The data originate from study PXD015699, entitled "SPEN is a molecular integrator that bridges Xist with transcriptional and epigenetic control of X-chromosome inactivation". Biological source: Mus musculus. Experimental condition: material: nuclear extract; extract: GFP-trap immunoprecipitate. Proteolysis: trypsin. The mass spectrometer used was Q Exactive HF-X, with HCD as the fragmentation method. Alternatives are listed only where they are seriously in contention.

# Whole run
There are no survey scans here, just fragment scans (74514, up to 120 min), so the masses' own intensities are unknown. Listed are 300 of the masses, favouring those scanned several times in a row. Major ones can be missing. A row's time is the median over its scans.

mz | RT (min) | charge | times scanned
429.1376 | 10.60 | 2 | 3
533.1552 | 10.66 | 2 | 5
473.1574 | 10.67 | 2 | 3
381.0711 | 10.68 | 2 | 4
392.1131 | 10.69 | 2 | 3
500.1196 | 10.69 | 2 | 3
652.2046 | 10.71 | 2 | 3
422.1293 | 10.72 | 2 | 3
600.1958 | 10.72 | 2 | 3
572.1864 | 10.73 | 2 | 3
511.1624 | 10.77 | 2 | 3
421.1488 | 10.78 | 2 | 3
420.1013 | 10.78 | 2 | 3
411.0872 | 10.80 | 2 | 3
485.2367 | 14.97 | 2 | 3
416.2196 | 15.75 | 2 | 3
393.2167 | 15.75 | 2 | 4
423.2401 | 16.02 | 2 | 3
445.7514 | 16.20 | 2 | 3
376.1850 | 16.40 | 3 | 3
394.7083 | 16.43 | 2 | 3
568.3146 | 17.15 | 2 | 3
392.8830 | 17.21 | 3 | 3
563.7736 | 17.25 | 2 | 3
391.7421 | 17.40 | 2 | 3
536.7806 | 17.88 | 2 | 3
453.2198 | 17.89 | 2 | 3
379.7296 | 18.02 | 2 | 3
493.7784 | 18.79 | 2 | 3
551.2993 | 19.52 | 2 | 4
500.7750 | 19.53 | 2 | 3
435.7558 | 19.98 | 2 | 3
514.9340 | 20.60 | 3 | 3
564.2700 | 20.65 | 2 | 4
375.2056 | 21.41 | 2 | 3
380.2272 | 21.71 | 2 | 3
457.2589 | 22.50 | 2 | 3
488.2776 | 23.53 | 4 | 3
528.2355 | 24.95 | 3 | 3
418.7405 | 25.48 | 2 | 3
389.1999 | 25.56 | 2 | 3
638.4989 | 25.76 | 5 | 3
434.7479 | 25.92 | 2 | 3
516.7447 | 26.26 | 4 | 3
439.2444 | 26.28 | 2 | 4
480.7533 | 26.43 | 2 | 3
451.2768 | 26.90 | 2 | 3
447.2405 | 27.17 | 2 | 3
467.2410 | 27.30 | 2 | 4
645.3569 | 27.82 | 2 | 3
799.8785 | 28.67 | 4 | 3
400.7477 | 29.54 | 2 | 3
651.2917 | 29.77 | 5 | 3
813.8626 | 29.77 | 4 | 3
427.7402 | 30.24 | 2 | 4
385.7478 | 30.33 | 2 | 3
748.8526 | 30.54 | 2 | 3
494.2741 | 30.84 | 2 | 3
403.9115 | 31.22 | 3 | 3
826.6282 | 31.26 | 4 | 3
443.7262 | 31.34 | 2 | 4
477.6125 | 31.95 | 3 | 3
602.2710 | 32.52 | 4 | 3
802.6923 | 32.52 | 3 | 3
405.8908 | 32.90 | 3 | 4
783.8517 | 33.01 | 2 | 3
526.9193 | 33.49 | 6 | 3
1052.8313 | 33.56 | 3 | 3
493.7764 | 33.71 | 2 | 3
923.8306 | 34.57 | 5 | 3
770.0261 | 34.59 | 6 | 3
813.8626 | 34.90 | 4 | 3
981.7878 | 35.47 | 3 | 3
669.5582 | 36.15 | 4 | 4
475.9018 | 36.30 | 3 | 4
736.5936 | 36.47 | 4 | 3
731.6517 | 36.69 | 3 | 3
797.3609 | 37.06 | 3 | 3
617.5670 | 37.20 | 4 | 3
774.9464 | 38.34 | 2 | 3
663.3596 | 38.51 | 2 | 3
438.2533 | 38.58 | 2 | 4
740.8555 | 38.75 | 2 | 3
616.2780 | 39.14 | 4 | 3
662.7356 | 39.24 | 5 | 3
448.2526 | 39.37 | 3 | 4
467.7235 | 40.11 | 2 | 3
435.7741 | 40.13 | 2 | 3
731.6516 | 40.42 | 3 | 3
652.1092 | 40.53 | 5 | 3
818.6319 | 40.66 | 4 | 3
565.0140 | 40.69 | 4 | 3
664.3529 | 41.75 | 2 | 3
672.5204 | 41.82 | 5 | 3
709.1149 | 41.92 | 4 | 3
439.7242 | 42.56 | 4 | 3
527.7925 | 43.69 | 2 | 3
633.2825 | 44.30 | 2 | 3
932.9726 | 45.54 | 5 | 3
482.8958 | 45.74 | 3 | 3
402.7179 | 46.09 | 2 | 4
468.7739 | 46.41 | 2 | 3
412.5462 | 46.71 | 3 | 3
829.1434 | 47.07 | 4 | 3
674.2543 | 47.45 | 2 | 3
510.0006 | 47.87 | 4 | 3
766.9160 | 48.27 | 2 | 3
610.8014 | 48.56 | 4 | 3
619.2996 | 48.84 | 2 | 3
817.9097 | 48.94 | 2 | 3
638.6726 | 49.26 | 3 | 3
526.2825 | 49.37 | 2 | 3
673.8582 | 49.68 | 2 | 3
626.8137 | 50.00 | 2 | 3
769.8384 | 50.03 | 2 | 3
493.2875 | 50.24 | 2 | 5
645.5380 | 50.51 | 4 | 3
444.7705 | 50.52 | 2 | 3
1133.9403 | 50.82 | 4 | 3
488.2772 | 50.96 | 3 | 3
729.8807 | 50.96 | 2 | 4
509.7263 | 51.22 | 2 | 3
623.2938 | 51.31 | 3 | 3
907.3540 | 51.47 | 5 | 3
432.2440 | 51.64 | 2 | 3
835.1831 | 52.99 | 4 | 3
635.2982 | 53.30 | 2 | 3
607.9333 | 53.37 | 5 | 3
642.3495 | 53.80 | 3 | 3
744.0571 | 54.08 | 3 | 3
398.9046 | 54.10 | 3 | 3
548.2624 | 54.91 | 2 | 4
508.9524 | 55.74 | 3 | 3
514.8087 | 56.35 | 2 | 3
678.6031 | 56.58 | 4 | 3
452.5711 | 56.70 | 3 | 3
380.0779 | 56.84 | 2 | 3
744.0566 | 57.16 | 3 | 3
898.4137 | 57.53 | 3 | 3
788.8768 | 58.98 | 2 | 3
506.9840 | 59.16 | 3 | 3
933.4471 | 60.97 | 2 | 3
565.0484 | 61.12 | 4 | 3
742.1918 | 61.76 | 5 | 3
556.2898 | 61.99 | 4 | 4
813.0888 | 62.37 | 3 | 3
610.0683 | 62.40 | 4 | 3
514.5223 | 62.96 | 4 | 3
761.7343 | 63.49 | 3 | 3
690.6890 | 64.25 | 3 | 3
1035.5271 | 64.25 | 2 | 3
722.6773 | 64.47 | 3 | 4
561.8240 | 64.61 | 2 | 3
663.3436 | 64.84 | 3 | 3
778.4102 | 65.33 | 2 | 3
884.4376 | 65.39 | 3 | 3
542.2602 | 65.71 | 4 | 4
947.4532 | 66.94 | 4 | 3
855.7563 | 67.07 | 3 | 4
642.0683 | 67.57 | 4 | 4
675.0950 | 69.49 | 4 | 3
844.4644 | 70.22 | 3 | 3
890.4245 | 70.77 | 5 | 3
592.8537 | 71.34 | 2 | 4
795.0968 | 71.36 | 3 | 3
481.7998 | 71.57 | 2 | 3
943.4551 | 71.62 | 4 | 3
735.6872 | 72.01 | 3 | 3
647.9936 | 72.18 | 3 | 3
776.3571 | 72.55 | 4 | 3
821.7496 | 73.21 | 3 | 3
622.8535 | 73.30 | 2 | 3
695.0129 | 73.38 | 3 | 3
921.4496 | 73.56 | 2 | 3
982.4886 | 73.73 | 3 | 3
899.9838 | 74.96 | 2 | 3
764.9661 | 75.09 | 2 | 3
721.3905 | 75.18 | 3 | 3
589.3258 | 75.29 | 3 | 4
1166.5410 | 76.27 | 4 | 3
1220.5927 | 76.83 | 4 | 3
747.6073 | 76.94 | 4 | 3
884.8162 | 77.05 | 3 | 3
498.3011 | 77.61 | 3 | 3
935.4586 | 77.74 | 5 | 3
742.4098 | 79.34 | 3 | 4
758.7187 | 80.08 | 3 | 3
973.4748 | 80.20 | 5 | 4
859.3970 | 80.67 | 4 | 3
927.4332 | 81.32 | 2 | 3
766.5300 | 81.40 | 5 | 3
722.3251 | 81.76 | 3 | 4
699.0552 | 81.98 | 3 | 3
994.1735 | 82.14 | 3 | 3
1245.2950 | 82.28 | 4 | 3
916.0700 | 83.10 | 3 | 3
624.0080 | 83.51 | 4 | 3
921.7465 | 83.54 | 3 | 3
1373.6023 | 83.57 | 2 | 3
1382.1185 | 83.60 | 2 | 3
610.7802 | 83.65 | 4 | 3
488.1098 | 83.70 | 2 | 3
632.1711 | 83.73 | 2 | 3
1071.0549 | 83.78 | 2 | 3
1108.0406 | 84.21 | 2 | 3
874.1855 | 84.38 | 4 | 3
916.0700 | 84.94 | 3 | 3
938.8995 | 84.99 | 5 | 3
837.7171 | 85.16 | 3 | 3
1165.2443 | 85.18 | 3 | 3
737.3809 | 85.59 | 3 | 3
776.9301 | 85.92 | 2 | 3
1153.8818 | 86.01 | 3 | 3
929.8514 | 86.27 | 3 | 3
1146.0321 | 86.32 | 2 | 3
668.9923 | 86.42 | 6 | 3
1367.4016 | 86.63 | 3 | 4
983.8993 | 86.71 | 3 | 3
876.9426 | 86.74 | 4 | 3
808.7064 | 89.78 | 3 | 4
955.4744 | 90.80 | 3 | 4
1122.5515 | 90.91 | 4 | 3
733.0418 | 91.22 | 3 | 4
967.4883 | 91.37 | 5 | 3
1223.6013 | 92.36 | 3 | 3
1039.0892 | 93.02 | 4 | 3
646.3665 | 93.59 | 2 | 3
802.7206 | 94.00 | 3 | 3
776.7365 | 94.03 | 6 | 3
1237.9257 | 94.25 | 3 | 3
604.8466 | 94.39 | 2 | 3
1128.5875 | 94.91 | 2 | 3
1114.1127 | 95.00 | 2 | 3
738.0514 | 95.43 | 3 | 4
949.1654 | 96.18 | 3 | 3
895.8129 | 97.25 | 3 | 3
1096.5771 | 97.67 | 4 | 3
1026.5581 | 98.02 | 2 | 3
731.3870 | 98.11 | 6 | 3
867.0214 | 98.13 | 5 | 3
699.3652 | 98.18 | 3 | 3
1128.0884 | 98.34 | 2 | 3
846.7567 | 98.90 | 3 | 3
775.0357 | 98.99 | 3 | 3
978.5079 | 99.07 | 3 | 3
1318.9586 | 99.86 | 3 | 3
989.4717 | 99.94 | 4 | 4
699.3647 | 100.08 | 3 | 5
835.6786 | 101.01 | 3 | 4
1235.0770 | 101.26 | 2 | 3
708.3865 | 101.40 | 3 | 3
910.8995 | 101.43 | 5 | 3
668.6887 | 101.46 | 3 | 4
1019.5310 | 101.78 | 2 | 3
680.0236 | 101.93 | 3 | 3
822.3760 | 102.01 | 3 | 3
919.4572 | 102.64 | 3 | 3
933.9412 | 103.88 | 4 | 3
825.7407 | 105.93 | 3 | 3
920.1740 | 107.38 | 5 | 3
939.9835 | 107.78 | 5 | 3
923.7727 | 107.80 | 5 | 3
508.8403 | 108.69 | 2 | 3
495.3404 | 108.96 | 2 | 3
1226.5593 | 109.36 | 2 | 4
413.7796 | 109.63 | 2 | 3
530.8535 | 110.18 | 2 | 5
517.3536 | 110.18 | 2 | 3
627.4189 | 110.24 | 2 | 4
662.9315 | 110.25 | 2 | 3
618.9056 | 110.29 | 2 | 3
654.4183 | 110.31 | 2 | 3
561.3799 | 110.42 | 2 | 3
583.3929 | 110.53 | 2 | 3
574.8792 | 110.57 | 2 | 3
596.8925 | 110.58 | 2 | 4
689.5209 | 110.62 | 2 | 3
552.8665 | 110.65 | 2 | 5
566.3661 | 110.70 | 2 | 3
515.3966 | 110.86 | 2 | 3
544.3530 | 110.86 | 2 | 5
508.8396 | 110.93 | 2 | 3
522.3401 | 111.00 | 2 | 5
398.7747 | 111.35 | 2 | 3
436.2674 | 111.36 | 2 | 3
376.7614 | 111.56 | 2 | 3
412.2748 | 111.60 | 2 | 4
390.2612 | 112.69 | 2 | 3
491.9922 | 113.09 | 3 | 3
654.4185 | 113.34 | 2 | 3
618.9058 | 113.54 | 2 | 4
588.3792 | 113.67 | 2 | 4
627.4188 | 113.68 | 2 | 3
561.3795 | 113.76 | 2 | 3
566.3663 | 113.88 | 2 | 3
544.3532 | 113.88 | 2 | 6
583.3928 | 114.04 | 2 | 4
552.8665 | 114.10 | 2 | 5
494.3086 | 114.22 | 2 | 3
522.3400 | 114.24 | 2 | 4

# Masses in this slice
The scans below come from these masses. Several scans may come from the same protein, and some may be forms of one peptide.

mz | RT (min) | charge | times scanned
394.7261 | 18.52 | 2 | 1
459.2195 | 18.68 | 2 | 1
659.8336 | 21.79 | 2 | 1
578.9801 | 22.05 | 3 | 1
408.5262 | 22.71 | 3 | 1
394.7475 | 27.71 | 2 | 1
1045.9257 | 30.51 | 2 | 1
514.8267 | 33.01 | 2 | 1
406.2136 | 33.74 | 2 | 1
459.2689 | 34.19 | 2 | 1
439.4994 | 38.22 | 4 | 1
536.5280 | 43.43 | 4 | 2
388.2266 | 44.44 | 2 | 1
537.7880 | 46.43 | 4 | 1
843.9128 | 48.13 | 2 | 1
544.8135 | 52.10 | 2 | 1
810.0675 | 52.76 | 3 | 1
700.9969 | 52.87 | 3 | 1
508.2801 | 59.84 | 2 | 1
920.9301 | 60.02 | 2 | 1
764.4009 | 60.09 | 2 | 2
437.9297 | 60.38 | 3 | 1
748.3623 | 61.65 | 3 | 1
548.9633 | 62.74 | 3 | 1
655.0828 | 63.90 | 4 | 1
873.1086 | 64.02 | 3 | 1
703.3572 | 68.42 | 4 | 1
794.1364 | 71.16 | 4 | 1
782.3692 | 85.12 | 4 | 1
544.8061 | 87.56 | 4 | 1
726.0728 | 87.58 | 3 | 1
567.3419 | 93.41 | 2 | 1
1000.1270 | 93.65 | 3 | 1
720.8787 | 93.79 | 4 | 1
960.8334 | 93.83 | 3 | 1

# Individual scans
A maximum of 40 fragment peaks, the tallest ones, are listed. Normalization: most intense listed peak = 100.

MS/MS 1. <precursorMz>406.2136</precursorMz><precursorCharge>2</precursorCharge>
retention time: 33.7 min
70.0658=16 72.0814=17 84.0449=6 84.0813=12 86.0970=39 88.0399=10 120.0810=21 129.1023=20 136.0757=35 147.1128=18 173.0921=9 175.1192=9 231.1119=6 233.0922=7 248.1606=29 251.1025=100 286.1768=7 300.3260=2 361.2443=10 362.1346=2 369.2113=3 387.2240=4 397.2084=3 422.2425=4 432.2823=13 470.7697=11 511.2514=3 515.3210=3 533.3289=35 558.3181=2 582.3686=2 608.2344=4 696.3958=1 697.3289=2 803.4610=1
Proposed sequence: DYTALTK [almost certain, 99%]
Annotation: 147.1128 is y1, 248.1606 is y2, 361.2443 is y3, 432.2823 is y4, 533.3289 is y5, 696.3958 is y6, 129.1023 is y1-H2O, 515.3210 is y5-H2O, 362.1346 is b3-H2O, 88.0399 is a1, 251.1025 is a2, 397.2084 is precursor-H2O(2+), 173.0921 is TA internal, 286.1768 is TAL internal, 387.2240 is TALT internal, 84.0813 is K-NH3 immonium, 86.0970 is L/I immonium, 136.0757 is Y immonium

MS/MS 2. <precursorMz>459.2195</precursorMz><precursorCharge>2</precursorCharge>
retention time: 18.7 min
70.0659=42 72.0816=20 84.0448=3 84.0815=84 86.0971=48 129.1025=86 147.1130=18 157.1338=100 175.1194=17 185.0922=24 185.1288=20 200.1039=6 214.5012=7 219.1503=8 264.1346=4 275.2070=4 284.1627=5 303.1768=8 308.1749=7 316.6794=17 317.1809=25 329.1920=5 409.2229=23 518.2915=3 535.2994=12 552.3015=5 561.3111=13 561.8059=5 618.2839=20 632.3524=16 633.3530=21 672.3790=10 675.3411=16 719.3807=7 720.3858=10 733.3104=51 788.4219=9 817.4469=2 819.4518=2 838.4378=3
Proposed sequence: AIDGEEQR [highly likely, 95%]
Annotation: 175.1194 is y1, 303.1768 is y2, 618.2839 is y5, 733.3104 is y6, 185.1288 is b2, 157.1338 is a2, 84.0448 is E-H2O immonium, 86.0971 is L/I immonium

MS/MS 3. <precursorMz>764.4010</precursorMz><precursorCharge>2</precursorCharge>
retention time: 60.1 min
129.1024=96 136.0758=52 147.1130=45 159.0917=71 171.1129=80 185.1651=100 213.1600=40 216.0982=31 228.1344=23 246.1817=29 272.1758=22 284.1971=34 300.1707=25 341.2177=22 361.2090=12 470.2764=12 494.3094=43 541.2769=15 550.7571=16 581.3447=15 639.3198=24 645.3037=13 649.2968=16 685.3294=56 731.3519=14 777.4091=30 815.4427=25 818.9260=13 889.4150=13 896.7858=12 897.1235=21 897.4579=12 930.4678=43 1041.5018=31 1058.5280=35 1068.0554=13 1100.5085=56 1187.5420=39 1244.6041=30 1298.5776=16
Proposed sequence: AVLWQDSFSPHLK [almost certain, 99%]
Annotation: 147.1130 is y1, 494.3094 is y4, 581.3447 is y5, 815.4427 is y7, 930.4678 is y8, 1058.5280 is y9, 1244.6041 is y10, 171.1129 is b2, 284.1971 is b3, 470.2764 is b4, 129.1024 is y1-H2O, 1041.5018 is y9-NH3, 159.0917 is W immonium

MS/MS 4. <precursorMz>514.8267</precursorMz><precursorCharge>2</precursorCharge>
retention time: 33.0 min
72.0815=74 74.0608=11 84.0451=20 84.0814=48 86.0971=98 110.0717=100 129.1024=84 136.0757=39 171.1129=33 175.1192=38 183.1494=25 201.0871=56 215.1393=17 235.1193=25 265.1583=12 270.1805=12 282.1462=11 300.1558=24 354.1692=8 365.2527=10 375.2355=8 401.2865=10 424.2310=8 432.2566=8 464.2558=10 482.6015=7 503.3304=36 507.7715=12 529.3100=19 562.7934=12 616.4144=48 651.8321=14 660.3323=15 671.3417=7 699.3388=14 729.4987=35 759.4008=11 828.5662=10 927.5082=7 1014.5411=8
Proposed sequence: EAVLLTVRK [almost certain, 99%]
Annotation: 503.3304 is y4, 616.4144 is y5, 729.4987 is y6, 365.2527 is y6(2+), 828.5662 is y7, 201.0871 is b2, 300.1558 is b3, 129.1024 is y1-H2O, 282.1462 is b3-H2O, 72.0815 is V immonium, 74.0608 is T immonium, 84.0451 is E-H2O immonium, 84.0814 is K-NH3 immonium, 86.0971 is L/I immonium

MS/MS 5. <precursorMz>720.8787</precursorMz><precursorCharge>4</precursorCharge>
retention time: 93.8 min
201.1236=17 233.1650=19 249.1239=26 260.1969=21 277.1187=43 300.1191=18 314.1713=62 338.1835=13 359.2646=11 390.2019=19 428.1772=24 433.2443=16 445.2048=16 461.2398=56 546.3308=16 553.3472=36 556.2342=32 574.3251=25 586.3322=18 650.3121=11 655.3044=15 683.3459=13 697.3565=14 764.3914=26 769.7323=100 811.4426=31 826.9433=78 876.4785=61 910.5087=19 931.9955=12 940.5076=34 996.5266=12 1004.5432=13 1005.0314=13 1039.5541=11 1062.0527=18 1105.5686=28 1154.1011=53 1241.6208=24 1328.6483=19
Proposed sequence: ALEFIPSDQQVINEMVRELDGHVLK [almost certain, 99%]
Annotation: 260.1969 is y2, 359.2646 is y3, 553.3472 is y5, 910.5087 is y8, 826.9433 is y14(2+), 876.4785 is y15(2+), 940.5076 is y16(2+), 1004.5432 is y17(2+), 1062.0527 is y18(2+), 1105.5686 is y19(2+), 1154.1011 is y20(2+), 769.7323 is y20(3+), 314.1713 is b3, 461.2398 is b4, 574.3251 is b5, 931.9955 is y16-NH3(2+), 433.2443 is a4, 546.3308 is a5, 249.1239 is EF-CO internal, 277.1187 is EF internal, 300.1191 is PSD internal, 390.2019 is LEF internal, 428.1772 is PSDQ internal, 556.2342 is PSDQQ internal, 655.3044 is PSDQQV internal

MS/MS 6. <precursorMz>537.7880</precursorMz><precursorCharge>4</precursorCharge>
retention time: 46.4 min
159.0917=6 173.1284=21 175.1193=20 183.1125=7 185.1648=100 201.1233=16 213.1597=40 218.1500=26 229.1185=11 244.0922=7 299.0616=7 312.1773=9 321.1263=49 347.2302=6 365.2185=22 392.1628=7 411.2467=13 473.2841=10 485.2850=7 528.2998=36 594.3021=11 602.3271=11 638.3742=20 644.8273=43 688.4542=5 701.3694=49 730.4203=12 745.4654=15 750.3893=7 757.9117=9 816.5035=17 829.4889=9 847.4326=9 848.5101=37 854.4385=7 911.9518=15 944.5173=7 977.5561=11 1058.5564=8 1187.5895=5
Proposed sequence: LVLDENEETKEPLVQVHR [almost certain, 99%]
Annotation: 175.1193 is y1, 312.1773 is y2, 411.2467 is y3, 638.3742 is y5, 848.5101 is y7, 977.5561 is y8, 854.4385 is y14(2+), 911.9518 is y15(2+), 213.1597 is b2, 185.1648 is a2
Likely co-fragmented peptide: VLITENDVKEGLQR (3+), giving 473.2841 is y4, 602.3271 is y5, 730.4203 is y6, 829.4889 is y7, 944.5173 is y8, 1058.5564 is y9

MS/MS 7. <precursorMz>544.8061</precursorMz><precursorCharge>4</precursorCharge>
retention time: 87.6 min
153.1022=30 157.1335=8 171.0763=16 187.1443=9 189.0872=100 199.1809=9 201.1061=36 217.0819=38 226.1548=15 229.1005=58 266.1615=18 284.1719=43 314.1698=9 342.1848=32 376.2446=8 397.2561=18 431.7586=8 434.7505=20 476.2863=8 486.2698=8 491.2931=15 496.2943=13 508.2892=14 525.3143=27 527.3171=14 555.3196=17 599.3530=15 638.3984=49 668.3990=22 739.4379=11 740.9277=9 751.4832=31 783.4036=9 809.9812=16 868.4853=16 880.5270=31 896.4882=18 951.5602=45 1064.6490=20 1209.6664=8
Proposed sequence: DTPMLPKDTILAELLQIHK [almost certain, 99%]
Annotation: 284.1719 is y2, 397.2561 is y3, 525.3143 is y4, 638.3984 is y5, 751.4832 is y6, 376.2446 is y6(2+), 880.5270 is y7, 951.5602 is y8, 476.2863 is y8(2+), 1064.6490 is y9, 809.9812 is y14(2+), 217.0819 is b2, 783.4036 is b7, 266.1615 is y2-H2O, 508.2892 is y4-NH3, 431.7586 is y7-H2O(2+), 189.0872 is a2, 201.1061 is PM-CO internal, 226.1548 is PK internal, 229.1005 is PM internal, 314.1698 is LAE internal, 342.1848 is PML internal, 668.3990 is PKDTIL internal

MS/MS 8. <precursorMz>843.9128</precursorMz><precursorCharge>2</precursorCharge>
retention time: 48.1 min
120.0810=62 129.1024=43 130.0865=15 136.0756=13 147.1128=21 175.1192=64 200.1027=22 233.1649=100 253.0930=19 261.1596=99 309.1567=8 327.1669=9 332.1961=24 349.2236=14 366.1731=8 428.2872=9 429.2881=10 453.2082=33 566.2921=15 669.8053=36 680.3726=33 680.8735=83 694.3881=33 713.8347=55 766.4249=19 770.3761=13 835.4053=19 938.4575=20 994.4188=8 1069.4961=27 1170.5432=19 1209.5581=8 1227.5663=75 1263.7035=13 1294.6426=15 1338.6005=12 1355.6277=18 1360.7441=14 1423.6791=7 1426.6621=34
Proposed sequence: FLAQGTMEDKIYDR [almost certain, 99%]
Annotation: 175.1192 is y1, 453.2082 is y3, 566.2921 is y4, 694.3881 is y5, 938.4575 is y7, 1069.4961 is y8, 1170.5432 is y9, 1227.5663 is y10, 1355.6277 is y11, 1426.6621 is y12, 713.8347 is y12(2+), 770.3761 is y13(2+), 261.1596 is b2, 332.1961 is b3, 1209.5581 is y10-H2O, 1338.6005 is y11-NH3, 669.8053 is y11-NH3(2+), 233.1649 is a2, 835.4053 is precursor-NH3(2+), 200.1027 is AQ internal, 120.0810 is F immonium, 136.0756 is Y immonium

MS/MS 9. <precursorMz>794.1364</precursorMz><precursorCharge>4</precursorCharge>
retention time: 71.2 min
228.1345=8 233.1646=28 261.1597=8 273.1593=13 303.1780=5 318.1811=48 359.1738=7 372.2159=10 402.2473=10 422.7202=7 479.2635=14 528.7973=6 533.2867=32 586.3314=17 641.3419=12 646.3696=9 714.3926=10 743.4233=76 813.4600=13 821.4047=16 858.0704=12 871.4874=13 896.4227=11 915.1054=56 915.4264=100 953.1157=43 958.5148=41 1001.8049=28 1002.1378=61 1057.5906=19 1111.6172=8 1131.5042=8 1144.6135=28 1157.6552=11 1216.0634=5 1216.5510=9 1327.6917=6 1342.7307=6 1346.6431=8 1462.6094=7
Proposed sequence: GIFLGDQWRDSAWGTSDHSVSQPIMVQR [almost certain, 99%]
Annotation: 303.1780 is y2, 402.2473 is y3, 533.2867 is y4, 646.3696 is y5, 743.4233 is y6, 372.2159 is y6(2+), 871.4874 is y7, 958.5148 is y8, 1057.5906 is y9, 1144.6135 is y10, 641.3419 is y11(2+), 821.4047 is y15(2+), 1001.8049 is y26(3+), 318.1811 is b3, 1346.6431 is b12, 1216.0634 is b22(2+), 228.1345 is VQ internal, 233.1646 is IF-CO internal, 261.1597 is IF internal, 359.1738 is MVQ internal, 1002.1378 is y26(3+) iso1

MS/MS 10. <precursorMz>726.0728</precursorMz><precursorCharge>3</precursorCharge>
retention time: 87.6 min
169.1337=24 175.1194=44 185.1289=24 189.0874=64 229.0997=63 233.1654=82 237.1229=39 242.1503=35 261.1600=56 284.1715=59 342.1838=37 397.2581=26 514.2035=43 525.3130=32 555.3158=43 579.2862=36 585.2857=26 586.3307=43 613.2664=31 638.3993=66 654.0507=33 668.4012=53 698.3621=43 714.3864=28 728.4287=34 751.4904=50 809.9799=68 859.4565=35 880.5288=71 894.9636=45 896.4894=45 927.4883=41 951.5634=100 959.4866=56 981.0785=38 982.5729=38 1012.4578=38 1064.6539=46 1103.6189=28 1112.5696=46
Same neutral mass as scan 7, in a different charge state and at about the same time. Recurring here: that scan's y3, y4, y5, y6, y7, y8, y9 and y14(2+).
Proposed sequence: DTPMLPKDTILAELLQIHK [almost certain, 99%]
Annotation: 284.1715 is y2, 397.2581 is y3, 525.3130 is y4, 638.3993 is y5, 751.4904 is y6, 880.5288 is y7, 951.5634 is y8, 1064.6539 is y9, 809.9799 is y14(2+), 654.0507 is y17(3+), 1112.5696 is b10, 189.0874 is a2, 342.1838 is PML internal, 555.3158 is PKDTI internal, 668.4012 is PKDTIL internal

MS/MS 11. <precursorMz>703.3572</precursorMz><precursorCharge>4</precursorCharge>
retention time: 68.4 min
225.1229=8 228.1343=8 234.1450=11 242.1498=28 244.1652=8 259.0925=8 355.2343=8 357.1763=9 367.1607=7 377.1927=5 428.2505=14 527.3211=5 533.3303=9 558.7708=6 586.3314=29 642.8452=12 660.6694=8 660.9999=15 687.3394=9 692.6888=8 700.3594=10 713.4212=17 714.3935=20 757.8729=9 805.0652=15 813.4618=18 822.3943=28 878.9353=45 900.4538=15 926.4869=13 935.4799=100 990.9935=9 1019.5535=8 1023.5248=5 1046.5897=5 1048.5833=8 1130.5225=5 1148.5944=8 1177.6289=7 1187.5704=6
Proposed sequence: ALVDPGPDFVVCDEGHILKNEASAVSK [about even, 60%]
Annotation: 234.1450 is y2, 1046.5897 is y10, 900.4538 is y17(2+), 1023.5248 is y19(2+)

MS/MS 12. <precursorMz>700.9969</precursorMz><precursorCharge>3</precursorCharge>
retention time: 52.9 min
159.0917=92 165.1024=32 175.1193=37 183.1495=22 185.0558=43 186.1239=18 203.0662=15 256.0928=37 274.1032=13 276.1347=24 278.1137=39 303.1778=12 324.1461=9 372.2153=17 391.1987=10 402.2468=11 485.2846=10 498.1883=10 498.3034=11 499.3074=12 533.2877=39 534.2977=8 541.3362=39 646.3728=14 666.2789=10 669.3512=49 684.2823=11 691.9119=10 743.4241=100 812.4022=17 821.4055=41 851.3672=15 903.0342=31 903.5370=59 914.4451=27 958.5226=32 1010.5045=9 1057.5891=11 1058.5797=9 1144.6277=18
Compared with scan 9, this peptide measures about 1072.55 Da lighter. Recurring here: that scan's y3, y4, y5, y6, y6(2+), y8, y9 and y15(2+). Shifted by that mass: that scan's b12 to 274.1032 (b3 here).
Proposed sequence: DSAWGTSDHSVSQPIMVQR [almost certain, 99%]
Annotation: 175.1193 is y1, 303.1778 is y2, 402.2468 is y3, 533.2877 is y4, 646.3728 is y5, 743.4241 is y6, 372.2153 is y6(2+), 958.5226 is y8, 1057.5891 is y9, 821.4055 is y15(2+), 914.4451 is y16(2+), 203.0662 is b2, 274.1032 is b3, 812.4022 is y15-H2O(2+), 185.0558 is b2-H2O, 256.0928 is b3-H2O, 159.0917 is W immonium

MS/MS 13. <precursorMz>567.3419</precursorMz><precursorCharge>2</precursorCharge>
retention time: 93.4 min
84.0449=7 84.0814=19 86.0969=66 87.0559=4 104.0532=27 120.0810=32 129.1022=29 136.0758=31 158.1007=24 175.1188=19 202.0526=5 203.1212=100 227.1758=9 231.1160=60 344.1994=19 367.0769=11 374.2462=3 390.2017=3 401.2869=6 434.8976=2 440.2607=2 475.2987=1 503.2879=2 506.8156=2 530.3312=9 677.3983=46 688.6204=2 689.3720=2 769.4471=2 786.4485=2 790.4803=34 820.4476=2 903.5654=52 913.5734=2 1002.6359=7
Proposed sequence: MVLLFEILR [almost certain, 99%]
Annotation: 175.1188 is y1, 401.2869 is y3, 530.3312 is y4, 677.3983 is y5, 790.4803 is y6, 903.5654 is y7, 1002.6359 is y8, 231.1160 is b2, 344.1994 is b3, 203.1212 is a2, 227.1758 is LL internal, 374.2462 is LLF internal, 390.2017 is LFE internal, 503.2879 is LLFE internal, 84.0449 is E-H2O immonium, 86.0969 is L/I immonium, 104.0532 is M immonium, 120.0810 is F immonium

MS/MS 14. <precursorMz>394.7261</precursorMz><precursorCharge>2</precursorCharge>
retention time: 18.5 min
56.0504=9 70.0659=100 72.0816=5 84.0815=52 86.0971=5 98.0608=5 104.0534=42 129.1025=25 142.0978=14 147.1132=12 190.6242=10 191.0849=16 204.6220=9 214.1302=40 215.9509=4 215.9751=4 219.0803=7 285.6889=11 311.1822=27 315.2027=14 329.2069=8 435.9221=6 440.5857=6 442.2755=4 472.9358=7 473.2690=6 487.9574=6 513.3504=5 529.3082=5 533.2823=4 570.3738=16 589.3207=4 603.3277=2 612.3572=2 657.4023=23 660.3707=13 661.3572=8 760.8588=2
Proposed sequence: MSGPIRK [highly likely, 95%]
Annotation: 147.1132 is y1, 513.3504 is y4, 570.3738 is y5, 285.6889 is y5(2+), 657.4023 is y6, 329.2069 is y6(2+), 219.0803 is b2, 129.1025 is y1-H2O, 191.0849 is a2, 70.0659 is P immonium, 84.0815 is K-NH3 immonium, 86.0971 is L/I immonium, 104.0534 is M immonium

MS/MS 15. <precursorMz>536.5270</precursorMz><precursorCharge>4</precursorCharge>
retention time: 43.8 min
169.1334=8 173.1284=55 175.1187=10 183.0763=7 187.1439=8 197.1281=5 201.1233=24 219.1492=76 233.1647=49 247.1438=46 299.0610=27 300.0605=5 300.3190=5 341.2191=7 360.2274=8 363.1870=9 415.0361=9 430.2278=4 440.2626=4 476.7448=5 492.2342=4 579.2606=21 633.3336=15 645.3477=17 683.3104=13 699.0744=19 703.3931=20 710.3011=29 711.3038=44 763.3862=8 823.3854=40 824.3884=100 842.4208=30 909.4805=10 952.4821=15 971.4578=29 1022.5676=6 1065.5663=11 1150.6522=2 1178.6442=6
Relative to scan 8, the neutral mass is about 456.27 Da heavier. Moved by the same mass: that scan's y3 to 909.4805 (y7 here), y4 to 1022.5676 (y8 here), y5 to 1150.6522 (y9 here).
Proposed sequence: FLAQGTMEDKIYDRQVTK [highly likely, 90%]
Annotation: 909.4805 is y7, 1022.5676 is y8, 1150.6522 is y9, 633.3336 is y10(2+), 763.3862 is y12(2+), 842.4208 is y14(2+), 233.1647 is a2
Likely co-fragmented peptide: VFLMSESEK (2+), giving 247.1438 is b2, 360.2274 is b3, 363.1870 is y3, 579.2606 is y5, 710.3011 is y6, 823.3854 is y7

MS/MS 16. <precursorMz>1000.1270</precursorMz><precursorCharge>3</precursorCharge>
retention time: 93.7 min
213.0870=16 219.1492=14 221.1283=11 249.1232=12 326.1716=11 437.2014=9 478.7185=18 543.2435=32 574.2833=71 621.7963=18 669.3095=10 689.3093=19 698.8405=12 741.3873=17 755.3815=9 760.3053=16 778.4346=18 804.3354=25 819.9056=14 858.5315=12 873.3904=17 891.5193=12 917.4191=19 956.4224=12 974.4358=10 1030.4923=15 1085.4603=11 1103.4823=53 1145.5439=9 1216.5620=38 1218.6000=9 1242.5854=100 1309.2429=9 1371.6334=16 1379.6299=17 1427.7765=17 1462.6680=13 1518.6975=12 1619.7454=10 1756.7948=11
Proposed sequence: HFTMNELTELYTFEPDLLDDPNSEK [almost certain, 99%]
Annotation: 574.2833 is y5, 689.3093 is y6, 804.3354 is y7, 917.4191 is y8, 1030.4923 is y9, 1145.5439 is y10, 1242.5854 is y11, 621.7963 is y11(2+), 1371.6334 is y12, 1518.6975 is y13, 1619.7454 is y14, 760.3053 is b6, 873.3904 is b7, 437.2014 is b7(2+), 974.4358 is b8, 1103.4823 is b9, 1216.5620 is b10, 1379.6299 is b11, 1756.7948 is b14, 956.4224 is b8-H2O, 478.7185 is b8-H2O(2+), 1085.4603 is b9-H2O, 543.2435 is b9-H2O(2+), 1462.6680 is b12-H2O, 213.0870 is PD internal, 221.1283 is FT-CO internal, 249.1232 is FT internal, 326.1716 is PDL internal, 669.3095 is PDLLDD internal

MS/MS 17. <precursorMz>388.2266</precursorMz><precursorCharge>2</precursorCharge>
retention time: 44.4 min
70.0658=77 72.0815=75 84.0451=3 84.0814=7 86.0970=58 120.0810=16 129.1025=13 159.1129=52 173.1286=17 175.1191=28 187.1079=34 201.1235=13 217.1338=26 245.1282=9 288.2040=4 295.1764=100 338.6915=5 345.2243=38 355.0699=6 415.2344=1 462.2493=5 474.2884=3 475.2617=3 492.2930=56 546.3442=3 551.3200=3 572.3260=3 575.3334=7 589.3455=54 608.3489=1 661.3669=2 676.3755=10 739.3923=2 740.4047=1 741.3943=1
Proposed sequence: VSPFGLR [almost certain, 99%]
Annotation: 175.1191 is y1, 288.2040 is y2, 345.2243 is y3, 492.2930 is y4, 589.3455 is y5, 295.1764 is y5(2+), 676.3755 is y6, 338.6915 is y6(2+), 187.1079 is b2, 475.2617 is y4-NH3, 159.1129 is a2, 217.1338 is PF-CO internal, 245.1282 is PF internal, 415.2344 is PFGL internal, 70.0658 is P immonium, 72.0815 is V immonium, 86.0970 is L/I immonium, 120.0810 is F immonium

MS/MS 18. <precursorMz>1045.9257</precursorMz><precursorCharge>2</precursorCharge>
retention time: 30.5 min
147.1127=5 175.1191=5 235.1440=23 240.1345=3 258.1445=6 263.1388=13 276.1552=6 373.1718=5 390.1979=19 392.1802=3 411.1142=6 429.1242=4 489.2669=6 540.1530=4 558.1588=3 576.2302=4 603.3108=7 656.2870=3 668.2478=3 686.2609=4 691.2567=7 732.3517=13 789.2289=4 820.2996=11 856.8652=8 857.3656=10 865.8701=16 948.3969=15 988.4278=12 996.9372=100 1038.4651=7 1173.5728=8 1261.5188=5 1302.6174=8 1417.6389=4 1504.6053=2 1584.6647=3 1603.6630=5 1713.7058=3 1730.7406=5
Proposed sequence: YVES[Phospho]DDEKPTDENVNEK [almost certain, 98%]
Annotation: 147.1127 is y1, 276.1552 is y2, 390.1979 is y3, 489.2669 is y4, 603.3108 is y5, 732.3517 is y6, 1173.5728 is y10, 1302.6174 is y11, 1417.6389 is y12, 263.1388 is b2, 392.1802 is b3, 789.2289 is b6, 258.1445 is y2-H2O, 373.1718 is y3-NH3, 1730.7406 is y15-H3PO4, 865.8701 is y15-H3PO4(2+), 576.2302 is b5-H3PO4, 691.2567 is b6-H3PO4, 820.2996 is b7-H3PO4, 948.3969 is b8-H3PO4, 1261.5188 is b11-H3PO4, 1504.6053 is b13-H3PO4, 1603.6630 is b14-H3PO4, 235.1440 is a2, 996.9372 is precursor-H3PO4(2+), 656.2870 is PTDENV internal

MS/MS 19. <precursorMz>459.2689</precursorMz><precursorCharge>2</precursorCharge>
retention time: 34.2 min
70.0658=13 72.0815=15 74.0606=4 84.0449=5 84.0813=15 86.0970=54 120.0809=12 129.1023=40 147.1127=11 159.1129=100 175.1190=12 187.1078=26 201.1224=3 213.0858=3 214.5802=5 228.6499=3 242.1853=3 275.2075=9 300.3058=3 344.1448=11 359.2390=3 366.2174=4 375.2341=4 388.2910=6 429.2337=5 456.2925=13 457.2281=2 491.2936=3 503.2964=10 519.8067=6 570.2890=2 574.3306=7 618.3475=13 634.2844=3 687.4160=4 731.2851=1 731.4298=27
Proposed sequence: SVLDDIKK [almost certain, 99%]
Annotation: 147.1127 is y1, 275.2075 is y2, 388.2910 is y3, 618.3475 is y5, 731.4298 is y6, 366.2174 is y6(2+), 187.1078 is b2, 129.1023 is y1-H2O, 159.1129 is a2, 242.1853 is IK internal, 344.1448 is LDD internal, 457.2281 is LDDI internal, 72.0815 is V immonium, 84.0813 is K-NH3 immonium, 86.0970 is L/I immonium

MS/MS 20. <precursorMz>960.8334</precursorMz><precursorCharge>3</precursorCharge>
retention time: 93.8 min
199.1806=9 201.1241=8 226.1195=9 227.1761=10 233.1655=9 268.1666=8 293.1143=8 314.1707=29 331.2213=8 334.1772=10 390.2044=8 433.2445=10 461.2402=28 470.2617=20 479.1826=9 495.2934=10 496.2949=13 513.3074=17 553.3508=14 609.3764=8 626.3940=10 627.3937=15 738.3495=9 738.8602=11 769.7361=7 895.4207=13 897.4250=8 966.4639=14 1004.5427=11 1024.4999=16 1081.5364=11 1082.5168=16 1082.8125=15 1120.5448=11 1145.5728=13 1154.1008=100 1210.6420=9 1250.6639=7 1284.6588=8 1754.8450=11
The same neutral mass as scan 5, in a different charge state and at about the same time. The peaks in common include that scan's b3, b4, y5, y17(2+) and y20(2+).
Proposed sequence: ALEFIPSDQQVINEMVRELDGHVLK [about even, 60%]
Annotation: 553.3508 is y5, 1004.5427 is y17(2+), 1154.1008 is y20(2+), 1210.6420 is y21(2+), 314.1707 is b3, 461.2402 is b4, 1145.5728 is y20-NH3(2+), 433.2445 is a4, 390.2044 is LEF internal

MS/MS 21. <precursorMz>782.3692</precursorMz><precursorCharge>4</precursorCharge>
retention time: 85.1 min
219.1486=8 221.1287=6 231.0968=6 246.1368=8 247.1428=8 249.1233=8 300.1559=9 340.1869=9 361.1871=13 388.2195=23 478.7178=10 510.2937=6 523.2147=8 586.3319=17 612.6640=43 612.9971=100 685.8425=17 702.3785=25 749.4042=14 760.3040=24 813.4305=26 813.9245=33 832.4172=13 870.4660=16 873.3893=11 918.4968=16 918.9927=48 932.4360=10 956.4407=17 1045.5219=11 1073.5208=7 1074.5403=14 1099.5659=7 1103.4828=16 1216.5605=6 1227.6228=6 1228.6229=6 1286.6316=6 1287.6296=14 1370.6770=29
Compared with scan 16, this peptide measures about 128.09 Da heavier. Recurring here: that scan's b6, b7, b9 and b10. Shifted by that mass, divided by the ion's charge: that scan's y5 to 702.3785 (y6 here), y7 to 932.4360 (y8 here), y8 to 1045.5219 (y9 here), y11 to 1370.6770 (y12 here), y11(2+) to 685.8425 (y12(2+) here).
Proposed sequence: HFTMNELTELYTFEPDLLDDPNSEKK [highly likely, 90%]
Annotation: 702.3785 is y6, 932.4360 is y8, 1045.5219 is y9, 1370.6770 is y12, 685.8425 is y12(2+), 760.3040 is b6, 873.3893 is b7, 1103.4828 is b9, 1216.5605 is b10, 956.4407 is b8-H2O, 478.7178 is b8-H2O(2+)

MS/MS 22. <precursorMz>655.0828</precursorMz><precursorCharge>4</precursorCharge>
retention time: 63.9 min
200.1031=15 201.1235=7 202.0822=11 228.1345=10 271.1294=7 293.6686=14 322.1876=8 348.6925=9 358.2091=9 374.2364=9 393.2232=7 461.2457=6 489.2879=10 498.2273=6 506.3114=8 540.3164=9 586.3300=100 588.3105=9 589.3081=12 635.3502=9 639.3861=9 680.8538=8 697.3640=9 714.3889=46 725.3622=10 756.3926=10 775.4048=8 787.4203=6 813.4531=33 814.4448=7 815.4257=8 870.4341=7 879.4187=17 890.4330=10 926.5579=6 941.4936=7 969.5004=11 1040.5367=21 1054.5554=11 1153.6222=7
Proposed sequence: AHLALEEDLNSEIQALDDVHKEK [highly likely, 90%]
Annotation: 870.4341 is y7, 1054.5554 is y9, 756.3926 is y13(2+), 322.1876 is b3, 393.2232 is b4, 506.3114 is b5, 635.3502 is b6, 879.4187 is b8

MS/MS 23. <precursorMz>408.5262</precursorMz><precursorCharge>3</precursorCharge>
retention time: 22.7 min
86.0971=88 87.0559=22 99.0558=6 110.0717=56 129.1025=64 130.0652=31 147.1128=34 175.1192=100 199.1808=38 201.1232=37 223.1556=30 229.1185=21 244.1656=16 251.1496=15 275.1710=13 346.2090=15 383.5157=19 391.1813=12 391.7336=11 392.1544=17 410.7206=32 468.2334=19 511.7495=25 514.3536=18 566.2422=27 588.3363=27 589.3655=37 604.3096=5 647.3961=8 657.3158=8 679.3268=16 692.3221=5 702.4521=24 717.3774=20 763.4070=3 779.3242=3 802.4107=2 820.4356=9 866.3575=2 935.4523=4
Proposed sequence: GGSSDGTDRFPK [almost certain, 99%]
Annotation: 147.1128 is y1, 244.1656 is y2, 763.4070 is y6, 820.4356 is y7, 410.7206 is y7(2+), 935.4523 is y8, 468.2334 is y8(2+), 511.7495 is y9(2+), 129.1025 is y1-H2O, 87.0559 is a2
Likely co-fragmented peptide: VEEIAAGK (2+), giving 229.1185 is b2, 275.1710 is y3, 346.2090 is y4, 588.3363 is y6, 717.3774 is y7

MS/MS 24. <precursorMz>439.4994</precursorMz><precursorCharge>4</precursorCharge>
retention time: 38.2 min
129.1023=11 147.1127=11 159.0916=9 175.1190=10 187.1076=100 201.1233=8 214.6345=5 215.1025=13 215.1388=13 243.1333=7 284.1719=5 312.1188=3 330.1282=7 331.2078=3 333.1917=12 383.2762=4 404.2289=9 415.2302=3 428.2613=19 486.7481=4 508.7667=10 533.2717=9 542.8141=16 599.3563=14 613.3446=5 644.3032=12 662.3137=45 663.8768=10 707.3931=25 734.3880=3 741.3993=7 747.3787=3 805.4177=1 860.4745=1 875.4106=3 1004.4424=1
Proposed sequence: LEVSELATVKRPQER [highly likely, 90%]
Annotation: 175.1190 is y1, 542.8141 is y9(2+), 599.3563 is y10(2+), 663.8768 is y11(2+), 707.3931 is y12(2+), 243.1333 is b2, 215.1388 is a2

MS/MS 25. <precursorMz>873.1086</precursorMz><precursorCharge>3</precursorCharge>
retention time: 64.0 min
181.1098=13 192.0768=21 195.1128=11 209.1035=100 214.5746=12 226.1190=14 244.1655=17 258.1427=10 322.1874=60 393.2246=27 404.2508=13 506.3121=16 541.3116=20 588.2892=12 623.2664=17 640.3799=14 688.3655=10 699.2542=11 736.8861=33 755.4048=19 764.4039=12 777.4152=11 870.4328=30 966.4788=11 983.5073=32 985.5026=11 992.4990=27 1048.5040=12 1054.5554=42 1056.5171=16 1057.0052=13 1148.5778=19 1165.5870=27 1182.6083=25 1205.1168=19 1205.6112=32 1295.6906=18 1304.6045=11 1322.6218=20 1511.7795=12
The same neutral mass as scan 22, in a different charge state and at about the same time. The peaks in common include that scan's b3, b4, b5, y7 and y9.
Proposed sequence: AHLALEEDLNSEIQALDDVHKEK [almost certain, 99%]
Annotation: 404.2508 is y3, 541.3116 is y4, 640.3799 is y5, 755.4048 is y6, 870.4328 is y7, 983.5073 is y8, 1054.5554 is y9, 1182.6083 is y10, 1295.6906 is y11, 1511.7795 is y13, 1056.5171 is y18(2+), 1148.5778 is y20(2+), 1205.1168 is y21(2+), 209.1035 is b2, 322.1874 is b3, 393.2246 is b4, 506.3121 is b5, 764.4039 is b7, 992.4990 is b9, 1322.6218 is b12, 258.1427 is y2-H2O, 966.4788 is y8-NH3, 1165.5870 is y10-NH3, 588.2892 is b11-H2O(2+), 1304.6045 is b12-H2O, 181.1098 is a2, 1205.6112 is y21(2+) iso1

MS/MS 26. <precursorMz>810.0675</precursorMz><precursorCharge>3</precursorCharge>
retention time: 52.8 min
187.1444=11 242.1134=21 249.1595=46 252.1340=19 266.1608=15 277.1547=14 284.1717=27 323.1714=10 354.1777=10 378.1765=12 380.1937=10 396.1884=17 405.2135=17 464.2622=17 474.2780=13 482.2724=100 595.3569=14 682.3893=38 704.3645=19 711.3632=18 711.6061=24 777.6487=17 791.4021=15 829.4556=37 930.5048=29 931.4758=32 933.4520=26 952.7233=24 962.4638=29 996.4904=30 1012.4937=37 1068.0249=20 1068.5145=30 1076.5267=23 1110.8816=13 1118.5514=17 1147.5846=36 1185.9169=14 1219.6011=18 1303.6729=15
Proposed sequence: LYQYYLDHLTGVGNSTEGGRGK [highly likely, 90%]
Annotation: 474.2780 is y5, 704.3645 is y7, 791.4021 is y8, 962.4638 is y10, 1118.5514 is y12, 1219.6011 is y13, 1012.4937 is y19(2+), 1076.5267 is y20(2+), 277.1547 is b2, 405.2135 is b3, 249.1595 is a2

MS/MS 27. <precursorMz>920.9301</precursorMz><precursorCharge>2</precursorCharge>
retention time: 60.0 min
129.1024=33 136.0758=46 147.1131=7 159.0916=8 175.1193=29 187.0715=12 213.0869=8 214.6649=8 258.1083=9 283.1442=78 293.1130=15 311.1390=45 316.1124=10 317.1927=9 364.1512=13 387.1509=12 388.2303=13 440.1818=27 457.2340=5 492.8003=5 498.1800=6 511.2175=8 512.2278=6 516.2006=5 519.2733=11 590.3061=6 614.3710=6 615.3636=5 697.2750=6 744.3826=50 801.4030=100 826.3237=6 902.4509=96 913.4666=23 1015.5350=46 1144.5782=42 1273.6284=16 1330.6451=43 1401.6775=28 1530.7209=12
Proposed sequence: FYEAGEELTGPGAMAAAR [almost certain, 99%]
Annotation: 175.1193 is y1, 317.1927 is y3, 388.2303 is y4, 519.2733 is y5, 590.3061 is y6, 744.3826 is y8, 801.4030 is y9, 902.4509 is y10, 1015.5350 is y11, 1144.5782 is y12, 1273.6284 is y13, 1330.6451 is y14, 1401.6775 is y15, 1530.7209 is y16, 311.1390 is b2, 440.1818 is b3, 511.2175 is b4, 826.3237 is b7, 283.1442 is a2, 187.0715 is GE internal, 258.1083 is EAG internal, 293.1130 is YE internal, 316.1124 is GEE internal, 364.1512 is YEA internal, 387.1509 is EAGE internal, 136.0758 is Y immonium

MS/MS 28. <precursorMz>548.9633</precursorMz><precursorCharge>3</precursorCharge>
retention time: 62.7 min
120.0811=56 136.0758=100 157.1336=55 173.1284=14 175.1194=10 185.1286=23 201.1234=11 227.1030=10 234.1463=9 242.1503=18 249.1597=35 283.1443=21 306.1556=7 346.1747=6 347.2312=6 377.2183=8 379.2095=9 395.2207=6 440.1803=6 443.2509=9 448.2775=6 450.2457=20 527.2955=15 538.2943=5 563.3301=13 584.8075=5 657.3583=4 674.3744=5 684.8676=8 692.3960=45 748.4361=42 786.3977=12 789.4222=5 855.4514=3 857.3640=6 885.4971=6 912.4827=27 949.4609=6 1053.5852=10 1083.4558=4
Proposed sequence: LYSLDPAHPLLYSR [almost certain, 99%]
Annotation: 175.1194 is y1, 538.2943 is y4, 748.4361 is y6, 885.4971 is y7, 443.2509 is y7(2+), 1053.5852 is y9, 527.2955 is y9(2+), 584.8075 is y10(2+), 684.8676 is y12(2+), 346.1747 is b3-H2O, 249.1597 is a2, 306.1556 is PAH internal, 136.0758 is Y immonium

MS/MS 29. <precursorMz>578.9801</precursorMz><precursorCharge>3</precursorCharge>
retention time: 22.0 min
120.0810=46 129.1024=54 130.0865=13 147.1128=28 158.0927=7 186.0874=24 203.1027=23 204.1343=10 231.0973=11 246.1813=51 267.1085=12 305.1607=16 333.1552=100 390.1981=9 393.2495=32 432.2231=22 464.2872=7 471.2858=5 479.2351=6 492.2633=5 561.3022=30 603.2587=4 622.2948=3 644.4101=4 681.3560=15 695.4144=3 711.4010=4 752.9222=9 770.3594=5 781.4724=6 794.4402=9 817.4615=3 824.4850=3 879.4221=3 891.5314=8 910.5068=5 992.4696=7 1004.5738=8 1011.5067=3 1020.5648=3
Proposed sequence: TEDKEKPLIYKGEGK [almost certain, 99%]
Annotation: 147.1128 is y1, 204.1343 is y2, 390.1981 is y4, 681.3560 is y6, 794.4402 is y7, 1004.5738 is y9, 695.4144 is y12(2+), 752.9222 is y13(2+), 231.0973 is b2, 603.2587 is b5, 129.1024 is y1-H2O, 130.0865 is y1-NH3, 203.1027 is a2

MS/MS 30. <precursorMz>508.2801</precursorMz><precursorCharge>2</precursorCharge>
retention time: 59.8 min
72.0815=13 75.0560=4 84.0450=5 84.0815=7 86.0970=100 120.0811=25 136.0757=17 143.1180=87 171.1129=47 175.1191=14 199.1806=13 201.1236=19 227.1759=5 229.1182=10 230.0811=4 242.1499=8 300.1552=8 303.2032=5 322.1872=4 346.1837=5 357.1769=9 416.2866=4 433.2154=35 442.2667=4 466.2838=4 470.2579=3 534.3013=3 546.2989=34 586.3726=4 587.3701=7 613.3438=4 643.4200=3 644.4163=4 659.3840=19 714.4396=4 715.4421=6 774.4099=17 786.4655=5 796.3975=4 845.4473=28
Proposed sequence: GIADLLSNGR [almost certain, 99%]
Annotation: 175.1191 is y1, 346.1837 is y3, 433.2154 is y4, 546.2989 is y5, 659.3840 is y6, 774.4099 is y7, 845.4473 is y8, 171.1129 is b2, 242.1499 is b3, 357.1769 is b4, 470.2579 is b5, 143.1180 is a2, 442.2667 is a5, 199.1806 is LL-CO internal, 201.1236 is LS internal, 227.1759 is LL internal, 229.1182 is DL internal, 300.1552 is IAD internal, 86.0970 is L/I immonium

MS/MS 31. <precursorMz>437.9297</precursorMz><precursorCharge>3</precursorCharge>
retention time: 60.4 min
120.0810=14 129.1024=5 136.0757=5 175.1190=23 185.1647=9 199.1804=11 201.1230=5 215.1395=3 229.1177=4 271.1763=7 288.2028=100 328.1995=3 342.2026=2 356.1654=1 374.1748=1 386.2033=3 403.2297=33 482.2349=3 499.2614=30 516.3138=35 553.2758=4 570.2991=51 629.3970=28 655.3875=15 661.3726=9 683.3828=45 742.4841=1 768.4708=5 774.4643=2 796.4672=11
Proposed sequence: QRVDALLIDLR [almost certain, 99%]
Annotation: 175.1190 is y1, 288.2028 is y2, 403.2297 is y3, 516.3138 is y4, 629.3970 is y5, 742.4841 is y6, 499.2614 is b4, 570.2991 is b5, 683.3828 is b6, 796.4672 is b7, 271.1763 is y2-NH3, 386.2033 is y3-NH3, 482.2349 is b4-NH3, 553.2758 is b5-NH3, 655.3875 is a6, 768.4708 is a7, 201.1230 is ID-CO internal, 229.1177 is ID internal, 342.2026 is LID internal

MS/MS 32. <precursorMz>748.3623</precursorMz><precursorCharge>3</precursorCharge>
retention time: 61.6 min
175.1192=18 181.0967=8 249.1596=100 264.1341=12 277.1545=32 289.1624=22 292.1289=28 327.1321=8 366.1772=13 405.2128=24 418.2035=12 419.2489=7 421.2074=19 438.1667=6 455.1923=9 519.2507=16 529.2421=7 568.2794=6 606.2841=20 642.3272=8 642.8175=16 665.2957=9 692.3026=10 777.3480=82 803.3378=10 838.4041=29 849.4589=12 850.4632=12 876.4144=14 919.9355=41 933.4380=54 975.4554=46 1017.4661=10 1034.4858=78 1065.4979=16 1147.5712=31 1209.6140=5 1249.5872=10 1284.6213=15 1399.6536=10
Relative to scan 26, the neutral mass is about 185.12 Da lighter. The peaks in common include scan 26's b2 and b3. Moved by the same mass: scan 26's y5 to 289.1624 (y3 here), y7 to 519.2507 (y5 here), y8 to 606.2841 (y6 here), y10 to 777.3480 (y8 here), y12 to 933.4380 (y10 here).
Proposed sequence: LYQYYLDHLTGVGNSTEGGR [almost certain, 99%]
Annotation: 175.1192 is y1, 289.1624 is y3, 418.2035 is y4, 519.2507 is y5, 606.2841 is y6, 777.3480 is y8, 876.4144 is y9, 933.4380 is y10, 1034.4858 is y11, 1147.5712 is y12, 1284.6213 is y13, 642.8175 is y13(2+), 1399.6536 is y14, 838.4041 is y16(2+), 919.9355 is y17(2+), 1065.4979 is y19(2+), 277.1545 is b2, 405.2128 is b3, 568.2794 is b4, 1017.4661 is y11-NH3, 975.4554 is y18-NH3(2+), 249.1596 is a2, 264.1341 is YQ-CO internal, 292.1289 is YQ internal, 327.1321 is YY internal, 366.1772 is LDH internal, 455.1923 is YQY internal, 529.2421 is YLDH internal

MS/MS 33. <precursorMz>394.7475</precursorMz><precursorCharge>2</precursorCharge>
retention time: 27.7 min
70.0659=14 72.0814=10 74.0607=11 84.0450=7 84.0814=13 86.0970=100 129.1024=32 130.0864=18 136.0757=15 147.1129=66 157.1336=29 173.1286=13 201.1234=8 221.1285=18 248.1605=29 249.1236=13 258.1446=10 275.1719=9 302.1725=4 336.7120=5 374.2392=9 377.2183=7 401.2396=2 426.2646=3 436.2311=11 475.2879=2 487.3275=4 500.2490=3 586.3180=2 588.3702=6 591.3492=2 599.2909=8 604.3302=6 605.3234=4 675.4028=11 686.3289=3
Proposed sequence: LSTLVQK [almost certain, 99%]
Annotation: 147.1129 is y1, 275.1719 is y2, 374.2392 is y3, 487.3275 is y4, 588.3702 is y5, 675.4028 is y6, 201.1234 is b2, 302.1725 is b3, 129.1024 is y1-H2O, 130.0864 is y1-NH3, 258.1446 is y2-NH3, 173.1286 is a2, 401.2396 is STLV internal, 72.0814 is V immonium, 74.0607 is T immonium, 84.0450 is Q-NH3 immonium, 84.0814 is K-NH3 immonium, 86.0970 is L/I immonium

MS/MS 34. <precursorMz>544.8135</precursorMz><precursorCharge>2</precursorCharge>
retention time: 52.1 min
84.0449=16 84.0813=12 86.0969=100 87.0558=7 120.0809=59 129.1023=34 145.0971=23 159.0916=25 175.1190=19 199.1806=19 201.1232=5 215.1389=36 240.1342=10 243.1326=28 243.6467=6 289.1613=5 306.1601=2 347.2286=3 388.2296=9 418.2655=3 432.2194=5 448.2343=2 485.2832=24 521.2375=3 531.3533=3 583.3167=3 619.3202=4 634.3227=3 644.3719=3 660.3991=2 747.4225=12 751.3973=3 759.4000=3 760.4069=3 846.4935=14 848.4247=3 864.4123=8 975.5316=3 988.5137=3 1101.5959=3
Proposed sequence: LEVSELATVK [almost certain, 99%]
Annotation: 347.2286 is y3, 418.2655 is y4, 531.3533 is y5, 660.3991 is y6, 747.4225 is y7, 846.4935 is y8, 975.5316 is y9, 243.1326 is b2, 129.1023 is y1-H2O, 215.1389 is a2, 84.0449 is E-H2O immonium, 84.0813 is K-NH3 immonium, 86.0969 is L/I immonium

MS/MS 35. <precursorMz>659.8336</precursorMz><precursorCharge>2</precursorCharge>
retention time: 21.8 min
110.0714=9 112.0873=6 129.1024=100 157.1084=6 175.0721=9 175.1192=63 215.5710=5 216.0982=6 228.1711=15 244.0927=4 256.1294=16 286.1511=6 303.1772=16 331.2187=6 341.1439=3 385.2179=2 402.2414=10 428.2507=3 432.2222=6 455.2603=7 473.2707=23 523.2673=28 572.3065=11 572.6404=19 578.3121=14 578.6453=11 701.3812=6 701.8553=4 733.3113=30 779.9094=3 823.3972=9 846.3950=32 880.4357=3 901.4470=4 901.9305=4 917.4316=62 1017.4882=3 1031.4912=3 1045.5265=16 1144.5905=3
Compared with scan 2, this peptide measures about 401.23 Da heavier. The peaks in common include scan 2's y1, y2 and y6.
Proposed sequence: SSVKAIDGEEQR [almost certain, 99%]
Annotation: 175.1192 is y1, 303.1772 is y2, 432.2222 is y3, 733.3113 is y6, 846.3950 is y7, 917.4316 is y8, 1045.5265 is y9, 523.2673 is y9(2+), 1144.5905 is y10, 175.0721 is b2, 473.2707 is b5, 701.3812 is b7, 157.1084 is y1-H2O, 286.1511 is y2-NH3, 256.1294 is b3-H2O, 455.2603 is b5-H2O, 228.1711 is VK internal, 428.2507 is KAID internal, 112.0873 is R-NH3 immonium

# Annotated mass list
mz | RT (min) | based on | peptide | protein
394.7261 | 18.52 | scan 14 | MSGPIRK | Atrx
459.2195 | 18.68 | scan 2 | AIDGEEQR | Atrx
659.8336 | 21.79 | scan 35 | SSVKAIDGEEQR | Atrx
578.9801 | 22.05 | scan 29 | TEDKEKPLIYKGEGK | Atrx
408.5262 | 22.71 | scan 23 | GGSSDGTDRFPK | Atrx
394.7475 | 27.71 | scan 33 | LSTLVQK | Atrx
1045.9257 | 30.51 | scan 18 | YVES[Phospho]DDEKPTDENVNEK | Atrx
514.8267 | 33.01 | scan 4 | EAVLLTVRK | Top3a
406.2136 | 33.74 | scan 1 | DYTALTK | Atrx
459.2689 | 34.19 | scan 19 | SVLDDIKK | Atrx
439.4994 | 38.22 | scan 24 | LEVSELATVKRPQER | Atrx
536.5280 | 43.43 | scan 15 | FLAQGTMEDKIYDRQVTK | Atrx
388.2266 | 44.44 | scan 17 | VSPFGLR | Fbrs
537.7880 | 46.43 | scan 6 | LVLDENEETKEPLVQVHR | Atrx
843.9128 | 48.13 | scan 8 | FLAQGTMEDKIYDR | Atrx
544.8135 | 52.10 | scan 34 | LEVSELATVK | Atrx
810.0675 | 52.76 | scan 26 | LYQYYLDHLTGVGNSTEGGRGK | Atrx
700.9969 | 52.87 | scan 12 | DSAWGTSDHSVSQPIMVQR | Pum1
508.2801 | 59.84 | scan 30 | GIADLLSNGR | Top3a
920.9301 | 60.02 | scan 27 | FYEAGEELTGPGAMAAAR | Fbrs
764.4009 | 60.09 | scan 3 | AVLWQDSFSPHLK | Pum1
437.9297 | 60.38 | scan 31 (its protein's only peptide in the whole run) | QRVDALLIDLR | Med6 (rests on one peptide)
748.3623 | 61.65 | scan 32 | LYQYYLDHLTGVGNSTEGGR | Atrx
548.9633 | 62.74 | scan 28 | LYSLDPAHPLLYSR | Fbrs
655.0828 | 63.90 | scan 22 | AHLALEEDLNSEIQALDDVHKEK | Atrx
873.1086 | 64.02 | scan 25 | AHLALEEDLNSEIQALDDVHKEK | Atrx
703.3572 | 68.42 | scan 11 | ALVDPGPDFVVCDEGHILKNEASAVSK (uncertain) | Atrx, if the peptide is right
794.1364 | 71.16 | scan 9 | GIFLGDQWRDSAWGTSDHSVSQPIMVQR | Pum1
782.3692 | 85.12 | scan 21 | HFTMNELTELYTFEPDLLDDPNSEKK | Atrx
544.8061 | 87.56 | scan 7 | DTPMLPKDTILAELLQIHK | Atrx
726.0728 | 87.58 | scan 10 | DTPMLPKDTILAELLQIHK | Atrx
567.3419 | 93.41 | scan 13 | MVLLFEILR | Atrx
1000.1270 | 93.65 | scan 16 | HFTMNELTELYTFEPDLLDDPNSEK | Atrx
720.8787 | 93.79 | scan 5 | ALEFIPSDQQVINEMVRELDGHVLK | Pum1
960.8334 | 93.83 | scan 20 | ALEFIPSDQQVINEMVRELDGHVLK (uncertain) | Pum1, if the peptide is right

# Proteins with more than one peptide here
- Scans 1, 2, 6, 7, 8, 10, 13, 14, 15, 16, 18, 19, 21, 22, 23, 24, 25, 26, 29, 32, 33, 34 and 35: 21 peptides of Transcriptional regulator ATRX (Atrx, Q61687). These scans cover residues 11-17, 89-105, 398-428, 465-476, 679-685, 938-949, 1522-1539, 1636-1650, 1804-1810, 1831-1852, 2003-2011, 2045-2059, 2148-2165, 2181-2206 and 2210-2228 of its 2476 residues. Scan 11 may belong here too.
- Scans 3, 5, 9 and 12: 4 peptides of Pumilio homolog 1 (Pum1, Q80U78). These scans cover residues 11-23, 165-192 and 942-966 of its 1189 residues. Scan 20 may belong here too.
- Scans 4 and 30: 2 peptides of DNA topoisomerase 3-alpha (Top3a, O70157). These scans cover residues 48-57 and 820-828 of its 1003 residues.
- Scans 17, 27 and 28: 3 peptides of Fibrosin (Fbrs, A0A1N9PTV1). These scans cover residues 328-334 and 897-928 of its 980 residues.